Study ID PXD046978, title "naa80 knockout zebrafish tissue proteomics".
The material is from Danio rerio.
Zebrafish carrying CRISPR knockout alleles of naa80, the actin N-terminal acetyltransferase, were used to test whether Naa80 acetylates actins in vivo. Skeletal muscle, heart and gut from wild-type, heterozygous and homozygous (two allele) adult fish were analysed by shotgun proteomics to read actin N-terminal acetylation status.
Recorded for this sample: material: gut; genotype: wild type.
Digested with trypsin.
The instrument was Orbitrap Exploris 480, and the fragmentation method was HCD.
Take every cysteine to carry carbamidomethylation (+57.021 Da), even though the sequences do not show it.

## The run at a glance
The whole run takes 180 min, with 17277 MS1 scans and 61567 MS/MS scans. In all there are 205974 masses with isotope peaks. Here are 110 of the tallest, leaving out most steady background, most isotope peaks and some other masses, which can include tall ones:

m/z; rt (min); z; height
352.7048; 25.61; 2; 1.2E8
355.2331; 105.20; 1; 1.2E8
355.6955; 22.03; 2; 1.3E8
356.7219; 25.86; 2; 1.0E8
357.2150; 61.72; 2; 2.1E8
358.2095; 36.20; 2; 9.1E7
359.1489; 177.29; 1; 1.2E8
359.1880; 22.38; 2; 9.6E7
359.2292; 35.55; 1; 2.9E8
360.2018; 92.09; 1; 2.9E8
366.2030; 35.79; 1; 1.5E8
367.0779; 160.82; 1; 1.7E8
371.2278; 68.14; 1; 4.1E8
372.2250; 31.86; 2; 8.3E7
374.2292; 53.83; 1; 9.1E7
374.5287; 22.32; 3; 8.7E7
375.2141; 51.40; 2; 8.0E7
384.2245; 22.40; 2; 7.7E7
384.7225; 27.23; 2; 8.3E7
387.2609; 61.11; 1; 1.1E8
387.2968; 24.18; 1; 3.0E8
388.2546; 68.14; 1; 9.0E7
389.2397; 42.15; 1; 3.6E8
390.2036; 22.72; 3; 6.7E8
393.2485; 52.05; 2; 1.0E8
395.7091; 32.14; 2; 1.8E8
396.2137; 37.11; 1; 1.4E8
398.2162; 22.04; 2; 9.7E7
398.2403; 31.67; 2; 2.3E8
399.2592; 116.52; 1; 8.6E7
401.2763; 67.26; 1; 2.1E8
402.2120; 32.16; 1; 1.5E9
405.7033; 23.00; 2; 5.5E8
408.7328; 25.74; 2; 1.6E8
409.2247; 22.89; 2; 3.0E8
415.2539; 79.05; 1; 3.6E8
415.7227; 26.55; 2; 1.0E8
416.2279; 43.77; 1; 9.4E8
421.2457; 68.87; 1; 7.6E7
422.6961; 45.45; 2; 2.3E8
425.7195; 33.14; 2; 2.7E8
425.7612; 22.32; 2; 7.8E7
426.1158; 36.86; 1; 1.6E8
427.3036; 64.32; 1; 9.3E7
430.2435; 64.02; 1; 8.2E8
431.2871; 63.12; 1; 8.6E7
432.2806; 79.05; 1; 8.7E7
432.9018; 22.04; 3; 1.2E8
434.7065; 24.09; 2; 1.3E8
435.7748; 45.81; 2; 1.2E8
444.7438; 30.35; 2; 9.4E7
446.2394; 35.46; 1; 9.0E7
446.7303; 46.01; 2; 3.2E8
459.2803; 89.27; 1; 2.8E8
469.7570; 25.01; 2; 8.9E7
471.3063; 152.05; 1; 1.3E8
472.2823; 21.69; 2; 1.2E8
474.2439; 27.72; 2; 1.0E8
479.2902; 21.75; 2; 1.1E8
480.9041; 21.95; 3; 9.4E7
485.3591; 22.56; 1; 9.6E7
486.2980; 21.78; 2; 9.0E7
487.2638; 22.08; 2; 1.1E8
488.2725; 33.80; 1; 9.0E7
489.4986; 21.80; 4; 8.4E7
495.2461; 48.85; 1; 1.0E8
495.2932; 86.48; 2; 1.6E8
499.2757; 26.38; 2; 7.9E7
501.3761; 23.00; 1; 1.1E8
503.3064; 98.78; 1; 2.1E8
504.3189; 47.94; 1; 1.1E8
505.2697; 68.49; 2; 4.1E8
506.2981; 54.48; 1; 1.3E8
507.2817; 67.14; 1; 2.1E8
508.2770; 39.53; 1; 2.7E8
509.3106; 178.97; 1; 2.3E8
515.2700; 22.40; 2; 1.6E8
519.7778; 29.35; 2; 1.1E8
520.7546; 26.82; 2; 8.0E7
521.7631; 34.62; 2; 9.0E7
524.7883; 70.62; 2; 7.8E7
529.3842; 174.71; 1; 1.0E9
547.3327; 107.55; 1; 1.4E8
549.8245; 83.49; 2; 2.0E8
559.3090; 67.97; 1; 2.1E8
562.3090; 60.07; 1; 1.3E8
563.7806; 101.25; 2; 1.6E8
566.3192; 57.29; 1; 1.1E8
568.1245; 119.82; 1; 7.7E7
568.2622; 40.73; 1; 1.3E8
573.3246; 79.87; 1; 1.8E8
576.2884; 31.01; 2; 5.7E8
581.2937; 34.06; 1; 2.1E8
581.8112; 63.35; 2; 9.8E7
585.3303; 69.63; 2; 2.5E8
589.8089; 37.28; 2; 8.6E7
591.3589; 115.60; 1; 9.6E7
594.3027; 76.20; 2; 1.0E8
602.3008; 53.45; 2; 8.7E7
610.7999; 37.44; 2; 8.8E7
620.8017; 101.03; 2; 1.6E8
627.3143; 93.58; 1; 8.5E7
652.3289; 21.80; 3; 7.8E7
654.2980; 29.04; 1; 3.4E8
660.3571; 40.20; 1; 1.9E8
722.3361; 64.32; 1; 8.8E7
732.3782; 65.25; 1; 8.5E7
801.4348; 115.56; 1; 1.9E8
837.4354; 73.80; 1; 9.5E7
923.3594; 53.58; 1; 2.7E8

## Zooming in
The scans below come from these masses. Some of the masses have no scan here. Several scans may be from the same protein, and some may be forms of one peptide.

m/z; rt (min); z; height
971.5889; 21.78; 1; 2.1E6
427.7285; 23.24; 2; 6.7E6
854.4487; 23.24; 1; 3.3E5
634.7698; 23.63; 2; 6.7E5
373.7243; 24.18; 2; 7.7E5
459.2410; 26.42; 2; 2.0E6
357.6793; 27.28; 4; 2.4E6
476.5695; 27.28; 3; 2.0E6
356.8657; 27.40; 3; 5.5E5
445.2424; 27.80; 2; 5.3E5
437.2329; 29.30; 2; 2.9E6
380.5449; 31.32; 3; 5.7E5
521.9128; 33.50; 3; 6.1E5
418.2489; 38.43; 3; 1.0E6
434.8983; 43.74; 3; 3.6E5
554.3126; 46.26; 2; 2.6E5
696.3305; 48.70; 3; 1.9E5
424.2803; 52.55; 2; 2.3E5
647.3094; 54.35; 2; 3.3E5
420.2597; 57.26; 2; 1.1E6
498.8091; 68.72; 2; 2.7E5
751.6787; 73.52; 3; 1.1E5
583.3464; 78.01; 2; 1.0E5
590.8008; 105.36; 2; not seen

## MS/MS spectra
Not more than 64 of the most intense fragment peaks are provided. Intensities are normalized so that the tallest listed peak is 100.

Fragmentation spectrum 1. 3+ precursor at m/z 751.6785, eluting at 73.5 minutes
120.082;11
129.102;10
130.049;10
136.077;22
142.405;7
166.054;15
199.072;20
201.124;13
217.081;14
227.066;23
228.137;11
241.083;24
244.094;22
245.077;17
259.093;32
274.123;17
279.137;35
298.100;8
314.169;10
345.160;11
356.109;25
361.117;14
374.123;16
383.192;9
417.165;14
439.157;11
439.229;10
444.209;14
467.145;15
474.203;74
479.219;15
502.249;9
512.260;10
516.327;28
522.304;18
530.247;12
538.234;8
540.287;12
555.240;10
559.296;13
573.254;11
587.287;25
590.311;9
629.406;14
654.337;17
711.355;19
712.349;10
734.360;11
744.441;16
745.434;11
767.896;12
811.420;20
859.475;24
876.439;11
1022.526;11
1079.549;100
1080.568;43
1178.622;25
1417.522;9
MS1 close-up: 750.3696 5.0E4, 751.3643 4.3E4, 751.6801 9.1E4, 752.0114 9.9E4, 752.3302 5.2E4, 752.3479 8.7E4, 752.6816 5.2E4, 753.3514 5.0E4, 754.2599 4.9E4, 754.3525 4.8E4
Peptide candidates:
- EDEEESLNEVGYDDIGGVRK [almost certain]
Annotation:
- y(10), 1079.549
- y(5), 516.327
- y(11), 1178.622
- b(3)-H2O, 356.109
- y(8), 859.475
- b(2)-H2O, 227.066
- imm(Y), 136.077
- y(15)(2+), 811.420
- y(13)(2+), 711.355
- y(12)(2+), 654.337
- b(2), 245.077
- y(7), 744.441
- b(3), 374.123
- a(2), 217.081
- y(6), 629.406
- internal-ESLN, 444.209
- y(14)(2+), 767.896
- y(10)(2+), 540.287
- internal-IGG, 228.137
- y(9), 1022.526
- y(1)-H2O, 129.102

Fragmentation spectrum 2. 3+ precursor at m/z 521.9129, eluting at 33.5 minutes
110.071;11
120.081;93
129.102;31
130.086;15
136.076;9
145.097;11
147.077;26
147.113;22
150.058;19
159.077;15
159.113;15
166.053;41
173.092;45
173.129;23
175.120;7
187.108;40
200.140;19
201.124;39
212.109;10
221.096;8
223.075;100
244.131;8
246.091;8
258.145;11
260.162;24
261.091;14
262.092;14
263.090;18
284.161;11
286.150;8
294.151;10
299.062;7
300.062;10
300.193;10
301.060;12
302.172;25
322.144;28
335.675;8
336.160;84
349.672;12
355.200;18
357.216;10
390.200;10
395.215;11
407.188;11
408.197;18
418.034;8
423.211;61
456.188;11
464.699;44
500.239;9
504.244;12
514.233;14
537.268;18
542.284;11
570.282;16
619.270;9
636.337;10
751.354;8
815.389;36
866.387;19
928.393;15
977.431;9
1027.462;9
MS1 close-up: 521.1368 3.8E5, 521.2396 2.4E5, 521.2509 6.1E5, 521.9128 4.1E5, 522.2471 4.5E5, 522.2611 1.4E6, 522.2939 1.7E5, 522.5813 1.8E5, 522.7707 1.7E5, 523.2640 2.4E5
Peptide candidates:
- REHFQDDVFNEK [almost certain]
Annotation:
- imm(F), 120.081
- b(3), 423.211
- b(7)(2+), 464.699
- y(1)-H2O, 129.102
- y(1), 147.113
- y(7), 866.387
- y(4), 537.268
- b(4), 570.282
- y(1)-NH3, 130.086
- b(7), 928.393
- b(8)(2+), 514.233
- b(5)(2+), 349.672
- imm(H), 110.071
- b(6)(2+), 407.188
- a(4), 542.284
- a(3), 395.215
- y(2)-H2O, 258.145
- b(7)-NH3(2+), 456.188
- y(3), 390.200
- b(3)(2+), 212.109
- y(5), 636.337
- y(8)-NH3, 977.431
- b(8), 1027.462
- b(2), 286.150

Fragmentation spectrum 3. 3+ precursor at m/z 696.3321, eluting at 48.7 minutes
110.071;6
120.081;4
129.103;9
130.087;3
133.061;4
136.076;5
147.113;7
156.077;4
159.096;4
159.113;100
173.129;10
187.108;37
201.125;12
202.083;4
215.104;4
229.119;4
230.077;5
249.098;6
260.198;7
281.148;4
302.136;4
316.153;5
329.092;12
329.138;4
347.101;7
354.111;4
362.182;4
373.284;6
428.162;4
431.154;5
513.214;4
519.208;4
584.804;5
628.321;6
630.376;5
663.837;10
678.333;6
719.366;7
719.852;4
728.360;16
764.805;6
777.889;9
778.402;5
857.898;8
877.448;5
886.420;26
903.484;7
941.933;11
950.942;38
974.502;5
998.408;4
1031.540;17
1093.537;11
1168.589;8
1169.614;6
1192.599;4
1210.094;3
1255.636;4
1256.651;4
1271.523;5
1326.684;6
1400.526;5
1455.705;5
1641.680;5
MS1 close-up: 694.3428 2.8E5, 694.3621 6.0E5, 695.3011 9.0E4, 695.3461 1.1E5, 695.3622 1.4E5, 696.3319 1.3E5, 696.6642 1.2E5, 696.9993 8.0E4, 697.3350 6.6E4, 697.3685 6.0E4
Peptide candidates:
- SVEGCVEASHGATGDEQLLK [almost certain]
Annotation:
- a(2), 159.113
- y(18)(2+), 950.942
- b(2), 187.108
- y(17)(2+), 886.420
- y(10), 1031.540
- y(14)(2+), 728.360
- internal-VE-CO, 201.125
- internal-EGC-H2O, 329.092
- y(18)-H2O(2+), 941.933
- y(13)(2+), 663.837
- y(1)-H2O, 129.103
- y(15)(2+), 777.889
- y(11), 1168.589
- y(16)(2+), 857.898
- internal-EGC, 347.101
- y(1), 147.113
- y(8), 903.484
- y(2), 260.198
- imm(H), 110.071
- y(3), 373.284
- y(12)(2+), 628.321
- y(13), 1326.684
- y(11)(2+), 584.804
- y(9), 974.502
- y(5), 630.376
- b(3), 316.153
- y(14), 1455.705
- y(14)-NH3(2+), 719.852
- internal-VE, 229.119
- y(12)+i, 1256.651
- y(12), 1255.636
- y(1)-NH3, 130.087

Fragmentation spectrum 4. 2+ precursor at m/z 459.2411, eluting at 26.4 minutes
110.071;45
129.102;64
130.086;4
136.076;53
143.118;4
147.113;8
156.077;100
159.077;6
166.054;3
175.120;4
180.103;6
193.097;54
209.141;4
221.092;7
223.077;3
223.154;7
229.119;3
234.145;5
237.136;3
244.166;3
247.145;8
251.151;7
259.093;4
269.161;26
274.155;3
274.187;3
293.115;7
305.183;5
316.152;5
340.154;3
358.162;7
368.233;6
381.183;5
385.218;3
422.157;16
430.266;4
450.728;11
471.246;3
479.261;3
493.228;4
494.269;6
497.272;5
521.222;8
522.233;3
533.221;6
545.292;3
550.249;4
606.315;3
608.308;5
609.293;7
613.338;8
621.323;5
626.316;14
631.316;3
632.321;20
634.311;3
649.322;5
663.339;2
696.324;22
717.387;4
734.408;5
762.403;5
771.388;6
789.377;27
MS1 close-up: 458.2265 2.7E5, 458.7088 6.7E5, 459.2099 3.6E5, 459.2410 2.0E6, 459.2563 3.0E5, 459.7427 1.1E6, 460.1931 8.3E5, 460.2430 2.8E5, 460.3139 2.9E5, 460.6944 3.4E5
Peptide candidates:
- KYEEVLH [almost certain]
Annotation:
- y(1), 156.077
- imm(Y), 136.076
- imm(H), 110.071
- y(6), 789.377
- y(2), 269.161
- internal-YEE, 422.157
- y(5), 626.316
- precursor-NH3(2+), 450.728
- internal-YEEV, 521.222
- internal-EEV, 358.162
- y(2)-H2O, 251.151
- internal-YE, 293.115
- b(4)-NH3, 533.221
- y(3), 368.233
- y(4), 497.272
- a(5), 621.323
- b(6), 762.403
- a(6), 734.408
- b(5), 649.322
- y(5)-H2O, 608.308
- internal-EE, 259.093
- b(4), 550.249
- internal-EV, 229.119
- y(4)-H2O, 479.261
- b(2)-H2O, 274.155
- internal-EEVL, 471.246

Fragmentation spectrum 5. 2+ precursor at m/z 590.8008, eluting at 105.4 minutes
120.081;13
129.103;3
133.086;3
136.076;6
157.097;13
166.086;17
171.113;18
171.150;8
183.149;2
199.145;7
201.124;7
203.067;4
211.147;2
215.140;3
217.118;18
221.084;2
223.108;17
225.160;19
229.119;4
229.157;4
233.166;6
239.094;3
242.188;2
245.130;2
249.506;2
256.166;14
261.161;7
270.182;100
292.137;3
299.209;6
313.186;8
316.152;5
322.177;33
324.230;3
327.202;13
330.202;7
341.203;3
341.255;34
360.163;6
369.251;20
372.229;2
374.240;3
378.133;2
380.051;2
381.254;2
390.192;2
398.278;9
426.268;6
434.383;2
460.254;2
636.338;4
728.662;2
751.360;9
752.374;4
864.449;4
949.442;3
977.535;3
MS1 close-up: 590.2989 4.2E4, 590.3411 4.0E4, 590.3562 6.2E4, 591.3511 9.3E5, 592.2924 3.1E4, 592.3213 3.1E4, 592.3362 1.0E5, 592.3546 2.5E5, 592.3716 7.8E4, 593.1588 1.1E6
Peptide candidates:
- SDLIDFDNLK with an M+1 precursor [highly likely]
Annotation:
- imm(F), 120.081
- y(6), 751.360
- b(3), 316.152
- b(2), 203.067
- y(5), 636.338
- y(7), 864.449
- y(1)-H2O, 129.103
- y(8), 977.535
- y(3), 374.240
- y(2)-H2O, 242.188

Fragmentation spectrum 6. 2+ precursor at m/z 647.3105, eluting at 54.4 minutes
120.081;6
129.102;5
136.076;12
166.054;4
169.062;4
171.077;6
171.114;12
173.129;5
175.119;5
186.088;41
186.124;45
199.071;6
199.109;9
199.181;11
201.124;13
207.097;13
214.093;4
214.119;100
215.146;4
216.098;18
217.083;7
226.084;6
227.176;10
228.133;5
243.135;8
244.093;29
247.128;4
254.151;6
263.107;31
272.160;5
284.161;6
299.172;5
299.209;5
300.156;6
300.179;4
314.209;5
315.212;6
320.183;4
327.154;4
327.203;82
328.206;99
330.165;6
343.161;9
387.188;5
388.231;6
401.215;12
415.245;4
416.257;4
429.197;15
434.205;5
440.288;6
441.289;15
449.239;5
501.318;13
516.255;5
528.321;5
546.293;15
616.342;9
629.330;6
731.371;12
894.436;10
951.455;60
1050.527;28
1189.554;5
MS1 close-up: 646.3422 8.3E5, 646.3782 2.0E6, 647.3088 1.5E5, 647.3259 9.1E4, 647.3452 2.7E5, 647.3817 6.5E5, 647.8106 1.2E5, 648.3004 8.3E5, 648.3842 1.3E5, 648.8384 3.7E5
Peptide candidates:
- NEVGYDDIGGVR [almost certain]
Annotation:
- internal-GGV, 214.119
- internal-IGGV, 327.203
- y(9), 951.455
- b(2), 244.093
- y(10), 1050.527
- a(2), 216.098
- y(5), 501.318
- y(7), 731.371
- imm(Y), 136.076
- y(8), 894.436
- y(6), 616.342
- b(3), 343.161
- y(4), 388.231
- b(2)-H2O, 226.084
- y(1), 175.119
- internal-IGG, 228.133

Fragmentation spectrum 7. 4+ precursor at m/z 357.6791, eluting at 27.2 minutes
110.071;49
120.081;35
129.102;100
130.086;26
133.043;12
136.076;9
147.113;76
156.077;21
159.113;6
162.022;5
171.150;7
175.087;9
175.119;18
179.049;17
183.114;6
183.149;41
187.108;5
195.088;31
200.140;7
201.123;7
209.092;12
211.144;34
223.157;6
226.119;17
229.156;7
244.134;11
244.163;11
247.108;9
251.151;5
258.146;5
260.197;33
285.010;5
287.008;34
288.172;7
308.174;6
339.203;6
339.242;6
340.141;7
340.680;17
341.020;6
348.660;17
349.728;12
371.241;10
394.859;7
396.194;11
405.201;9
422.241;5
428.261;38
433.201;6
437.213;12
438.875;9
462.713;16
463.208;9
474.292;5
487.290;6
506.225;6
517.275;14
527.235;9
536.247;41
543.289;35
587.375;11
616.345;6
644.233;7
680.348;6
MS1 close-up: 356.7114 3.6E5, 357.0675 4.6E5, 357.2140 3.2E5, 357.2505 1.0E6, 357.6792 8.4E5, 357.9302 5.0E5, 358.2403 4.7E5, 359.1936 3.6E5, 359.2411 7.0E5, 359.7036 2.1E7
Peptide candidates:
- IDKFDEHDGPVR [almost certain]
Annotation:
- imm(H), 110.071
- y(9)(2+), 536.247
- y(4), 428.261
- imm(F), 120.081
- y(5), 543.289
- y(1), 175.119
- y(6)(2+), 340.680
- y(8)(2+), 462.713
- b(4)-NH3(2+), 244.134
- y(7)-H2O(2+), 396.194
- y(3), 371.241
- y(11)(3+), 438.875
- y(7)(2+), 405.201
- a(2), 201.123
- y(6), 680.348
- b(3)-H2O, 339.203
- internal-DKFD, 506.225

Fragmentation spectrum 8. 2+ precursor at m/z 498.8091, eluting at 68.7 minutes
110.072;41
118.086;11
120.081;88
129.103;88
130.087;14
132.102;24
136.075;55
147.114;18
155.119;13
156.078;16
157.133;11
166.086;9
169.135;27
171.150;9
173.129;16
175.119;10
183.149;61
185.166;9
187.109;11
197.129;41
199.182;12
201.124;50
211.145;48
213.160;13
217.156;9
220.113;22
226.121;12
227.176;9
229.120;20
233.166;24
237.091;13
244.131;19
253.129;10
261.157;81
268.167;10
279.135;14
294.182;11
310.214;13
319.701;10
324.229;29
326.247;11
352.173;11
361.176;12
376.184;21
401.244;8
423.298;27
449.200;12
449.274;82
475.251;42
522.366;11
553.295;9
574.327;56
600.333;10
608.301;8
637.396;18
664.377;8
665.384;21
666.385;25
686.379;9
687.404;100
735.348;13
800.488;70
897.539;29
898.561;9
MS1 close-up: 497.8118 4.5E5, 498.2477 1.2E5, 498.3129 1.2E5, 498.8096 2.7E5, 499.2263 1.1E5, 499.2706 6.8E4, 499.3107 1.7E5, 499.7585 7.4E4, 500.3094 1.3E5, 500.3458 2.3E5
Peptide candidates:
- VPLLVVDNK [almost certain]
Annotation:
- y(6), 687.404
- y(1)-H2O, 129.103
- y(8)(2+), 449.274
- y(2), 261.157
- y(7), 800.488
- internal-PL-CO, 183.149
- y(5), 574.327
- internal-PL, 211.145
- y(4), 475.251
- b(2), 197.129
- internal-PLL, 324.229
- y(8), 897.539
- b(4), 423.298
- a(2), 169.135
- y(3), 376.184
- y(2)-NH3, 244.131
- internal-PLLVVD, 637.396
- y(1), 147.114
- y(1)-NH3, 130.087
- internal-LV, 213.160
- b(3), 310.214
- internal-LL-CO, 199.182
- b(5), 522.366
- internal-LLV, 326.247
- internal-LL, 227.176
- internal-LV-CO, 185.166

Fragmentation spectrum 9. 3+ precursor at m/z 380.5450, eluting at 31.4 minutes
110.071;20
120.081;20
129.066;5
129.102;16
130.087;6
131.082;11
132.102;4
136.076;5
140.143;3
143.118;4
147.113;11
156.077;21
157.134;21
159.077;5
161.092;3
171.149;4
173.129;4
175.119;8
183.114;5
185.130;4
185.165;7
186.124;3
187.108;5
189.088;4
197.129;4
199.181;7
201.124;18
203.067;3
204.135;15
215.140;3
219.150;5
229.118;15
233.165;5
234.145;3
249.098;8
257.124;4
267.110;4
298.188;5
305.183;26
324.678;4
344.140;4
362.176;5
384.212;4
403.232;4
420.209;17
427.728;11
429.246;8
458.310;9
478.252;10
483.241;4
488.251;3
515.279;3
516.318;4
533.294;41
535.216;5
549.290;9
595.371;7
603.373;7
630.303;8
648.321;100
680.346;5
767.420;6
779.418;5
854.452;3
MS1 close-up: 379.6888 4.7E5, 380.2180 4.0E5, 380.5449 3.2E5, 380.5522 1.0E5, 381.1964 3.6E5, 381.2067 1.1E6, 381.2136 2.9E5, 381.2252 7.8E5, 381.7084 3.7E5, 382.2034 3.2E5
Peptide candidates:
- ALTSGDHGIIR [highly likely]
Annotation:
- a(2), 157.134
- imm(H), 110.071
- y(8)(2+), 427.728
- y(9)(2+), 478.252
- y(4), 458.310
- y(1), 175.119
- y(5), 595.371
- y(7), 767.420
- y(5)(2+), 298.188
- b(2), 185.130
- y(7)(2+), 384.212
- y(8), 854.452

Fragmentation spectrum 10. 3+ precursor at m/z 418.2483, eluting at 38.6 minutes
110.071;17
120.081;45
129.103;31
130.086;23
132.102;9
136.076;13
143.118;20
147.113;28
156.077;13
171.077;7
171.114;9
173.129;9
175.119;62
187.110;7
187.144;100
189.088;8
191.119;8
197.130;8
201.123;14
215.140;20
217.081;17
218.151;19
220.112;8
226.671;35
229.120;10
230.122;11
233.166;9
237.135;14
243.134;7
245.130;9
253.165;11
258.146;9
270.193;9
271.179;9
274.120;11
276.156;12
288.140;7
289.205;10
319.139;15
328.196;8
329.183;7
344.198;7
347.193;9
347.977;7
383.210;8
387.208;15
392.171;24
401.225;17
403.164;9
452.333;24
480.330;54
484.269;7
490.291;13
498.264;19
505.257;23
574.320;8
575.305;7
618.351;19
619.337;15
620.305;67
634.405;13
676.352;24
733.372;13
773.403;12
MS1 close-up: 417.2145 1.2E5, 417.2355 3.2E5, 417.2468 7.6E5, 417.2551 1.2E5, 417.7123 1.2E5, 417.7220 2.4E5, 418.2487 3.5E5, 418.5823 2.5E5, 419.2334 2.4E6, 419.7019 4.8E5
Peptide candidates:
- LRPLPGETLEK [almost certain]
Annotation:
- b(3)-H2O(2+), 175.119
- b(4), 480.330
- y(1)-H2O, 129.103
- y(1), 147.113
- y(6), 676.352
- a(4), 452.333
- y(1)-NH3, 130.086
- y(7)(2+), 387.208
- y(5), 619.337
- y(4)-NH3(2+), 237.135
- b(6), 634.405
- y(4), 490.291
- y(7), 773.403
- y(2), 276.156
- b(2)-NH3, 253.165
- y(2)-H2O, 258.146
- b(2), 270.193

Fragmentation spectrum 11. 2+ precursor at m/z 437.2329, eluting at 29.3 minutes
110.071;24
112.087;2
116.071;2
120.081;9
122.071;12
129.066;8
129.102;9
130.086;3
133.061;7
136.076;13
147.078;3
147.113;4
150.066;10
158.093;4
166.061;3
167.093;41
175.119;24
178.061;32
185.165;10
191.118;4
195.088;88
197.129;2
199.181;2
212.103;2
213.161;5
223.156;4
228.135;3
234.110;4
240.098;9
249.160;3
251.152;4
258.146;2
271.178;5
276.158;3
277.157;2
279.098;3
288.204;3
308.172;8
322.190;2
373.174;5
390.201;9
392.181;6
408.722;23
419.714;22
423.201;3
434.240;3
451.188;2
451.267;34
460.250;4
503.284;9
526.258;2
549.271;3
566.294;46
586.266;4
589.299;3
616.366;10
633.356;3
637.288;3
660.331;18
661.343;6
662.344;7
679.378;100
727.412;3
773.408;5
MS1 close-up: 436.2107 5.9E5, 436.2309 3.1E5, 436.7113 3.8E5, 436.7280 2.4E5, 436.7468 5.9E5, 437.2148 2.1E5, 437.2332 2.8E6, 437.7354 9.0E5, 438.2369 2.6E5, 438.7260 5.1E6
Peptide candidates:
- GHLDYIR [almost certain]
Annotation:
- y(5), 679.378
- b(2), 195.088
- y(4), 566.294
- a(2), 167.093
- y(3), 451.267
- imm(H), 110.071
- y(1), 175.119
- y(6)(2+), 408.722
- imm(Y), 136.076
- b(3), 308.172
- internal-LDY, 392.181
- y(2)-NH3, 271.178
- y(1)-NH3, 158.093
- internal-HL, 251.152
- internal-HL-CO, 223.156
- b(5), 586.266
- y(2), 288.204
- y(3)-NH3, 434.240
- b(4), 423.201
- y(4)-NH3, 549.271
- internal-DY, 279.098
- internal-YI-CO, 249.160
- imm(R-NH3), 112.087
- b(4)(2+), 212.103
- internal-YI, 277.157

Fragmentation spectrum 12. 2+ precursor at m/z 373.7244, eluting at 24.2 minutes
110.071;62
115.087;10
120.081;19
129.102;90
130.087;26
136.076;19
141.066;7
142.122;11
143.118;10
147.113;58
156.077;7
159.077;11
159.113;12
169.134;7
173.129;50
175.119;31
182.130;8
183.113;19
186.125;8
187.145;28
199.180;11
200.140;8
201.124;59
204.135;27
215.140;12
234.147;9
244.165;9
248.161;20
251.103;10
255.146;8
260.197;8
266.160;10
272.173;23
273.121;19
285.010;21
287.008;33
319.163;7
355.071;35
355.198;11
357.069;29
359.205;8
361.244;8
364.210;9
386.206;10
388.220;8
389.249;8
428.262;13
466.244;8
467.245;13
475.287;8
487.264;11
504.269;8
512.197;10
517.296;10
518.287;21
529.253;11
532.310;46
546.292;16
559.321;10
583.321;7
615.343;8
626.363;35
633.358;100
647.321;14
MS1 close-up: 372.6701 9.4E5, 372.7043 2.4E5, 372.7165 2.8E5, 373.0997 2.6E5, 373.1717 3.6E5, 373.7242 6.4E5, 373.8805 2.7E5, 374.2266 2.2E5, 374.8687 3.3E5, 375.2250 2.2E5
Peptide candidates:
- ITGNLTK [almost certain]
Annotation:
- y(6), 633.358
- y(1)-H2O, 129.102
- y(1), 147.113
- y(5), 532.310
- a(2), 187.145
- y(1)-NH3, 130.087
- y(2), 248.161
- internal-TGN, 273.121
- b(2), 215.140
- b(4), 386.206
- a(3), 244.165
- y(6)-H2O, 615.343
- y(3), 361.244
- y(4), 475.287

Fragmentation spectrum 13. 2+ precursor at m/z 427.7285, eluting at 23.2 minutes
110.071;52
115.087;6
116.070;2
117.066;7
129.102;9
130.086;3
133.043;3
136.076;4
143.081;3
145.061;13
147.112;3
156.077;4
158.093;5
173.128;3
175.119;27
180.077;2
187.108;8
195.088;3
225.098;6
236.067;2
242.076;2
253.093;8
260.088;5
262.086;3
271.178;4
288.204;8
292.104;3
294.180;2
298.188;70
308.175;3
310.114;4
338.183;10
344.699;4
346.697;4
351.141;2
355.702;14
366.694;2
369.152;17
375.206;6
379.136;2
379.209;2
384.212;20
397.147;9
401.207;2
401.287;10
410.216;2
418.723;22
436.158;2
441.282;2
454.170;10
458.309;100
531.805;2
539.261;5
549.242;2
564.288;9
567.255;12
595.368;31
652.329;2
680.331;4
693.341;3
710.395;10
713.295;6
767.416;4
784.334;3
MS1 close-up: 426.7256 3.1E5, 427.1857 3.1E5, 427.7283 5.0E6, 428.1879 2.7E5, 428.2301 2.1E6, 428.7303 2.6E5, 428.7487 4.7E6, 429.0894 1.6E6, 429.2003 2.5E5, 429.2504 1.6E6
Relative to scan 9, the neutral mass is about 285.17 Da lighter. Recurring here: scan 9's y(1), y(4), y(5), y(5)(2+), y(7) and y(7)(2+).
Peptide candidates:
- SGDHGIIR [almost certain]
Annotation:
- y(4), 458.309
- y(5)(2+), 298.188
- imm(H), 110.071
- y(5), 595.368
- y(1), 175.119
- precursor-H2O(2+), 418.723
- y(7)(2+), 384.212
- a(4), 369.152
- y(6)(2+), 355.702
- b(2), 145.061
- b(6), 567.255
- b(5), 454.170
- y(6), 710.395
- y(3), 401.287
- b(4), 397.147
- internal-DH, 253.093
- y(2), 288.204
- a(2), 117.066
- y(7)-H2O(2+), 375.206
- internal-DH-CO, 225.098
- y(1)-NH3, 158.093
- b(3), 260.088
- a(6), 539.261
- y(2)-NH3, 271.178
- internal-GDH, 310.114
- y(6)-H2O(2+), 346.697
- y(7), 767.416
- b(7), 680.331
- internal-HG, 195.088
- b(4)-H2O, 379.136
- y(4)-NH3, 441.282
- b(6)-H2O, 549.242
- b(5)-H2O, 436.158
- b(3)-H2O, 242.076

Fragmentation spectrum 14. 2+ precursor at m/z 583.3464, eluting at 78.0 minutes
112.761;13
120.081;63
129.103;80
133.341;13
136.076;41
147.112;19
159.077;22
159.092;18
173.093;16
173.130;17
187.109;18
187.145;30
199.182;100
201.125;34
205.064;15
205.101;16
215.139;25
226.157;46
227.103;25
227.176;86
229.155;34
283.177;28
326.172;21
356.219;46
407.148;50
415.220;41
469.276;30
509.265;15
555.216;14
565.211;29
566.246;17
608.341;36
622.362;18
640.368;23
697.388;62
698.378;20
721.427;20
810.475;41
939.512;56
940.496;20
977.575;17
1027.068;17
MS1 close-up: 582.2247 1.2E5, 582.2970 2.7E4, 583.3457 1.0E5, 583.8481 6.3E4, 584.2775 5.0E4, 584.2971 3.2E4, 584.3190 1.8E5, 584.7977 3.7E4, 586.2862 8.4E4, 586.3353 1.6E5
Peptide candidates:
- LLELGPKPEVA [almost certain]
Annotation:
- a(2), 199.182
- b(2), 227.176
- y(7), 697.388
- y(9), 939.512
- b(3), 356.219
- y(8), 810.475
- y(4), 415.220
- internal-GPK, 283.177
- y(6), 640.368
- internal-PEV, 326.172
- y(6)-H2O, 622.362
- b(9), 977.575

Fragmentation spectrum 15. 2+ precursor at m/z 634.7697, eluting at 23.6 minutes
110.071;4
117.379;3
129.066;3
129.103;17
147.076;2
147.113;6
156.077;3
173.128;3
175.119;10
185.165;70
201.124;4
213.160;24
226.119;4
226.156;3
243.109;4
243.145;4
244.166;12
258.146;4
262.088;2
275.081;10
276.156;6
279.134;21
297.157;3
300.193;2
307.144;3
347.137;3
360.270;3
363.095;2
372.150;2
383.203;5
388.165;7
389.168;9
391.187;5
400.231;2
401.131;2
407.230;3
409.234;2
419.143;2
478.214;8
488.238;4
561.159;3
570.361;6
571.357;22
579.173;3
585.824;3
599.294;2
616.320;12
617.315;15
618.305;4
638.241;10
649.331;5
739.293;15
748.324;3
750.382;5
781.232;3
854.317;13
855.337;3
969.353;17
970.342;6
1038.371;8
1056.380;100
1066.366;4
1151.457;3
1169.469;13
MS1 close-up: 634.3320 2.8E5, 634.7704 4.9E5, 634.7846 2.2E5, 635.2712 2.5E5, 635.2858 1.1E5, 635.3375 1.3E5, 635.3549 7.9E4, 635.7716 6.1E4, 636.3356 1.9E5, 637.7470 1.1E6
Peptide candidates:
- VLSDDTCSDEK [almost certain]
Annotation:
- y(9), 1056.380
- a(2), 185.165
- b(2), 213.160
- y(8), 969.353
- y(1)-H2O, 129.103
- y(6), 739.293
- y(7), 854.317
- y(10), 1169.469
- y(5), 638.241
- y(4), 478.214
- y(9)-H2O, 1038.371
- y(2), 276.156
- y(1), 147.113
- y(3), 391.187
- y(2)-H2O, 258.146
- internal-LS, 201.124
- internal-LS-CO, 173.128
- y(10)-H2O, 1151.457
- internal-TC, 262.088
- y(7)-NH3(2+), 419.143
- internal-CSD, 363.095
- b(3), 300.193

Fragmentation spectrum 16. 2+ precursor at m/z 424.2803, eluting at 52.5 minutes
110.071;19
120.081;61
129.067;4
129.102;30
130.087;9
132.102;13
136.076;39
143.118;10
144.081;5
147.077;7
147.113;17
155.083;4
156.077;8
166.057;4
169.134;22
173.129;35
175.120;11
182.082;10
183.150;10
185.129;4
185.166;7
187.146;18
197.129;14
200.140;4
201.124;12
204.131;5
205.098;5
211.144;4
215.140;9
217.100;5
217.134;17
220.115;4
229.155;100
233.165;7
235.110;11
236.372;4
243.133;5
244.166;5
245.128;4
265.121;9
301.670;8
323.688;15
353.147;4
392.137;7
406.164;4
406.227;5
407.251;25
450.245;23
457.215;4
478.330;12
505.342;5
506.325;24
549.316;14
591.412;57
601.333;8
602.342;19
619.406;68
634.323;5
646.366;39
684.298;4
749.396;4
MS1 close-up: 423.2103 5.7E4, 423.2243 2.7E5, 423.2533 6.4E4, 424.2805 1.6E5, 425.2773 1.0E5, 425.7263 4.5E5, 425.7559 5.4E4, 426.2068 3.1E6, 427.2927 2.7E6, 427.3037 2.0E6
Peptide candidates:
- RIHVLPI [highly likely]
Annotation:
- y(2), 229.155
- b(5), 619.406
- a(5), 591.412
- b(3), 407.251
- b(4), 506.325
- imm(H), 110.071
- y(1), 132.102
- a(4), 478.330
- y(2)-H2O, 211.144

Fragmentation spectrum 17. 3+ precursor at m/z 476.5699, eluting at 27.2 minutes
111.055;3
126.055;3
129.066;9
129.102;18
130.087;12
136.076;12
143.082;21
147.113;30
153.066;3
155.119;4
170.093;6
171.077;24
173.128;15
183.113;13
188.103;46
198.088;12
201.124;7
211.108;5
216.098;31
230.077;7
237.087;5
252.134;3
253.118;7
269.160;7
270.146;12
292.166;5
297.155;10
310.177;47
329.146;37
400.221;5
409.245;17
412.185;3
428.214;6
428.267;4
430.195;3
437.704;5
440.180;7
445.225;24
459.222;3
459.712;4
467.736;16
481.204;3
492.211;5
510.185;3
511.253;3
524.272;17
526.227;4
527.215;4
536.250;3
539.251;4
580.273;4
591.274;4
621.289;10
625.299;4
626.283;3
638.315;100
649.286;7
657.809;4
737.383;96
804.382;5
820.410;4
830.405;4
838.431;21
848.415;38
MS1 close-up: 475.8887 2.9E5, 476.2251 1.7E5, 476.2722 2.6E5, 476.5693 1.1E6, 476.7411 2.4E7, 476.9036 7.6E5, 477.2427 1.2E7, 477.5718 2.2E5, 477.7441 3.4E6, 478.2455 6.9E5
Peptide candidates:
- IDKFDEHDGPVR [less likely]
- YEPTVTSSPGVYK [less likely]
Annotation under the best match:
- y(11)-NH3(2+), 649.286
- a(2), 201.124
- b(2)-H2O, 211.108
- b(8)-NH3(2+), 492.211
- y(11)(2+), 657.809
- y(4), 428.267
- y(9)(2+), 536.250

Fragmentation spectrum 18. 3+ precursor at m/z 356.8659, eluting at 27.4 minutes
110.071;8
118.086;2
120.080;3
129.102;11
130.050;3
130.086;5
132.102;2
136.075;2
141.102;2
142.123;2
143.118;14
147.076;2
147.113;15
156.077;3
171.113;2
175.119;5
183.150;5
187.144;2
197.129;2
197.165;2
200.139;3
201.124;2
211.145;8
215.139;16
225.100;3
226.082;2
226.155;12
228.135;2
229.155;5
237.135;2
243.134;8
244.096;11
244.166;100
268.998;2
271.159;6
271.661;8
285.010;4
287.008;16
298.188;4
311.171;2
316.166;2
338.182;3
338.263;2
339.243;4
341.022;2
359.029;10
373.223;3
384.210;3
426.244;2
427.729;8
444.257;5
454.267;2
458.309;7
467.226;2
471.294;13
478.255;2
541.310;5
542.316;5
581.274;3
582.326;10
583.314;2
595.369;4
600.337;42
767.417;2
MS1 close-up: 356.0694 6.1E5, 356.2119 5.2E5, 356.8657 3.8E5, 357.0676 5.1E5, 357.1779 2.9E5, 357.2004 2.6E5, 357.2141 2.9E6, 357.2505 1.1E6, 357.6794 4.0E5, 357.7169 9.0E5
Relative to scan 9, this peptide measures about 71.04 Da lighter. Shared peaks include that scan's y(1), y(4), y(5), y(5)(2+), y(7), y(7)(2+), y(8)(2+) and y(9)(2+).
Peptide candidates:
- LTSGDHGIIR [highly likely]
Annotation:
- b(2), 215.139
- y(8)(2+), 427.729
- imm(H), 110.071
- y(4), 458.309
- y(1), 175.119
- y(5)(2+), 298.188
- y(5), 595.369
- y(7)(2+), 384.210
- y(9)(2+), 478.255
- a(2), 187.144
- b(2)-H2O, 197.129
- y(7), 767.417

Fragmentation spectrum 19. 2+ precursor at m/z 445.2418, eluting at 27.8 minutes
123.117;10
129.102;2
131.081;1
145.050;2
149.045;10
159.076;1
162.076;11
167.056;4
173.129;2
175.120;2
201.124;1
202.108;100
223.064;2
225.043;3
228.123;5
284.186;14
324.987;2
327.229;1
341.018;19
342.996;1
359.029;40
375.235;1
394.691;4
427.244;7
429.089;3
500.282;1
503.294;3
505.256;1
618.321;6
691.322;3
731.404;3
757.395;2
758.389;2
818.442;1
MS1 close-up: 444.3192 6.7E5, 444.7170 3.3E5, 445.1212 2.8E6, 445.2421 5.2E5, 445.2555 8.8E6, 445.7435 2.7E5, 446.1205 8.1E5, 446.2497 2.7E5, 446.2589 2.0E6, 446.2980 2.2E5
Peptide candidates:
- ASLDQTVR [highly likely]
Annotation:
- y(5), 618.321
- y(6), 731.404
- y(4), 503.294
- y(1), 175.120
- b(2), 159.076
- y(7), 818.442
- a(2), 131.081
- y(3), 375.235

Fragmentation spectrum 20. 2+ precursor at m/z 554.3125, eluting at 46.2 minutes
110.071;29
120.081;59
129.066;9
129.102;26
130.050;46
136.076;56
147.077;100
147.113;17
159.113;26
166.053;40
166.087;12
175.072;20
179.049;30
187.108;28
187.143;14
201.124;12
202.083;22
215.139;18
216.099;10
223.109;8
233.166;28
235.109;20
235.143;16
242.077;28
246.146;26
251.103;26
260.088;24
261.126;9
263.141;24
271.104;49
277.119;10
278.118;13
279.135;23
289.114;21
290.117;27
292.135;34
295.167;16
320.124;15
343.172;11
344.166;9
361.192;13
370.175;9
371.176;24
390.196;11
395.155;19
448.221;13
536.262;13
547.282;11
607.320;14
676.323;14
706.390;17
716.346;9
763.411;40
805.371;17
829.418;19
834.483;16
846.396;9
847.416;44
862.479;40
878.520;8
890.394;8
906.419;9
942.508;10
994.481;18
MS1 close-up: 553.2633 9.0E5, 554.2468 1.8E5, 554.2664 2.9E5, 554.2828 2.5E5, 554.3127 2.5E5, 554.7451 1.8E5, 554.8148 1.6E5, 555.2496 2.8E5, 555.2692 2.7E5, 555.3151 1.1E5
Peptide candidates:
- LLHDQVGVVQ [almost certain]
Annotation:
- y(1), 147.077
- y(1)-NH3, 130.050
- b(7), 763.411
- b(8), 862.479
- imm(H), 110.071
- y(2), 246.146
- b(6), 706.390
- a(8), 834.483
- b(5), 607.320
- y(1)-H2O, 129.066

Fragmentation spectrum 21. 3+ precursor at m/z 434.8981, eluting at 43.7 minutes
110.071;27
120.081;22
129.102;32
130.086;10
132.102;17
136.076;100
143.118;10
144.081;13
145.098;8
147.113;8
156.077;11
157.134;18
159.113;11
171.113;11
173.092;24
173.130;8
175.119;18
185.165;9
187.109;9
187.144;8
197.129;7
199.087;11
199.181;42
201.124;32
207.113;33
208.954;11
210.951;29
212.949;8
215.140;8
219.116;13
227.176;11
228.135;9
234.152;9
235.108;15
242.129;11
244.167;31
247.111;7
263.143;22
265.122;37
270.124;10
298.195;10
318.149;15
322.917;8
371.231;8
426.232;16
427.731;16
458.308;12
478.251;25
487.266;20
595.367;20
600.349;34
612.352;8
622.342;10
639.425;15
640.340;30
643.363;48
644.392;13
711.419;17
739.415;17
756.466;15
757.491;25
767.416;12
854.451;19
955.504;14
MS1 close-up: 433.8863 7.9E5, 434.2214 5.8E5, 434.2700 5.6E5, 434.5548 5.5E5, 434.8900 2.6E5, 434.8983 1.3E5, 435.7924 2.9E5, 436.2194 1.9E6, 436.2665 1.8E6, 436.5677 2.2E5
Relative to scan 9, the neutral mass is about 163.06 Da heavier. Recurring here: scan 9's y(1), y(4), y(5), y(7), y(8), y(8)(2+) and y(9)(2+).
Peptide candidates:
- YALTSGDHGIIR [almost certain]
Annotation:
- imm(Y), 136.076
- a(2), 207.113
- imm(H), 110.071
- y(9)(2+), 478.251
- y(5), 595.367
- y(8), 854.451
- y(1), 175.119
- y(8)(2+), 427.731
- b(2), 235.108
- y(9), 955.504
- y(7), 767.416
- y(4), 458.308

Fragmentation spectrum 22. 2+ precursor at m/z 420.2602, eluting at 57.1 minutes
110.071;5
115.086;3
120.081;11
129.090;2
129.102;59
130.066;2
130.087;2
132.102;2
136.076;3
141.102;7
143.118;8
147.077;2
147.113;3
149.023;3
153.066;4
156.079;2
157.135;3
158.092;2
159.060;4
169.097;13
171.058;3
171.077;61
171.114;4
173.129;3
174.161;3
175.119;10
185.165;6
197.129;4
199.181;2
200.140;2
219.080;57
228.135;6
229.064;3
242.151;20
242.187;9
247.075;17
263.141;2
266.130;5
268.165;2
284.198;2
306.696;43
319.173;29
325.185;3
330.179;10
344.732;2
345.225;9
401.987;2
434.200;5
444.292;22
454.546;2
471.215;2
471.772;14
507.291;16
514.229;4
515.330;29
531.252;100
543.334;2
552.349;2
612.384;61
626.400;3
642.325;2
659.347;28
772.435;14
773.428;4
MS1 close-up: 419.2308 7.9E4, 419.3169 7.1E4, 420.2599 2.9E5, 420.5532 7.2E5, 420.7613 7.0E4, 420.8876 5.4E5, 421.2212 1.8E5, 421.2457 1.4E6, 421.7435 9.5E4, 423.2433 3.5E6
Peptide candidates:
- GGLPAVGLR [more likely than not]
Annotation:
- y(6), 612.384
- y(6)(2+), 306.696
- y(5), 515.330
- y(4), 444.292
- y(1), 175.119
- y(3), 345.225
- b(3), 228.135
- b(4), 325.185
- internal-GLP, 268.165
- a(3), 200.140
- y(1)-NH3, 158.092
Probably mixed in: DMAGLLKPDSGR, 3+, precursor 420.55. Ions: b(2) 247.075, y(3) 319.173, y(4) 434.200, y(5) 531.252, y(6) 659.347, y(7) 772.435

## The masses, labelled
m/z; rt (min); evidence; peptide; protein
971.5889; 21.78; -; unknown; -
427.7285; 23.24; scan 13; SGDHGIIR; copa
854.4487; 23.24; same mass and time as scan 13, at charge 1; SGDHGIIR; copa
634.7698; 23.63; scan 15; VLSDDTCSDEK; vcp
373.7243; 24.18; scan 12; ITGNLTK; copa
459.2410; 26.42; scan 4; KYEEVLH; copa
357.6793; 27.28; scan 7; IDKFDEHDGPVR; copa
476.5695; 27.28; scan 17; IDKFDEHDGPVR (only a guess); copa, if the peptide is right
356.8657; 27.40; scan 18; LTSGDHGIIR; copa
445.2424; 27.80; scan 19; ASLDQTVR; copa
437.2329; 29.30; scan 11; GHLDYIR; copa
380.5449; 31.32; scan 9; ALTSGDHGIIR; copa
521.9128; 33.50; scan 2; REHFQDDVFNEK; nampt1
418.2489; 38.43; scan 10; LRPLPGETLEK; tln1
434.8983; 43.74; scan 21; YALTSGDHGIIR; copa
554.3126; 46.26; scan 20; LLHDQVGVVQ; copa
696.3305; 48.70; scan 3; SVEGCVEASHGATGDEQLLK; tln1
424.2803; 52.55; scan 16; RIHVLPI; vcp
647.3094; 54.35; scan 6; NEVGYDDIGGVR; vcp
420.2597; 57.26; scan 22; GGLPAVGLR (uncertain); copa, if the peptide is right
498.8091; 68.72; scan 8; VPLLVVDNK; copa
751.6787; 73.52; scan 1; EDEEESLNEVGYDDIGGVRK; vcp
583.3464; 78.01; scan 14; LLELGPKPEVA; copa
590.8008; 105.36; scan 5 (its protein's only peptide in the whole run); SDLIDFDNLK with an M+1 precursor; sptbn2 (rests on one peptide)

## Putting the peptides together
- Scans 1, 6, 15 and 16: 4 peptides of Transitional endoplasmic reticulum ATPase (vcp, Q7ZU99). These scans cover residues 71-81, 113-119 and 192-211 of its 806 residues.
- Scans 3 and 10: 2 peptides of Talin-1 isoform X1 (tln1, A0A8M2B1K5). These scans cover residues 765-784 and 1094-1104 of its 2560 residues.
- Scans 4, 7, 8, 9, 11, 12, 13, 14, 18, 19, 20 and 21: 12 peptides of Coatomer subunit alpha (copa, Q6DRK5). These scans cover residues 44-55, 91-97, 153-160, 551-562, 607-613, 709-715, 942-951, 1036-1044 and 1128-1138 of its 1224 residues. Scans 17 and 22 may belong here too.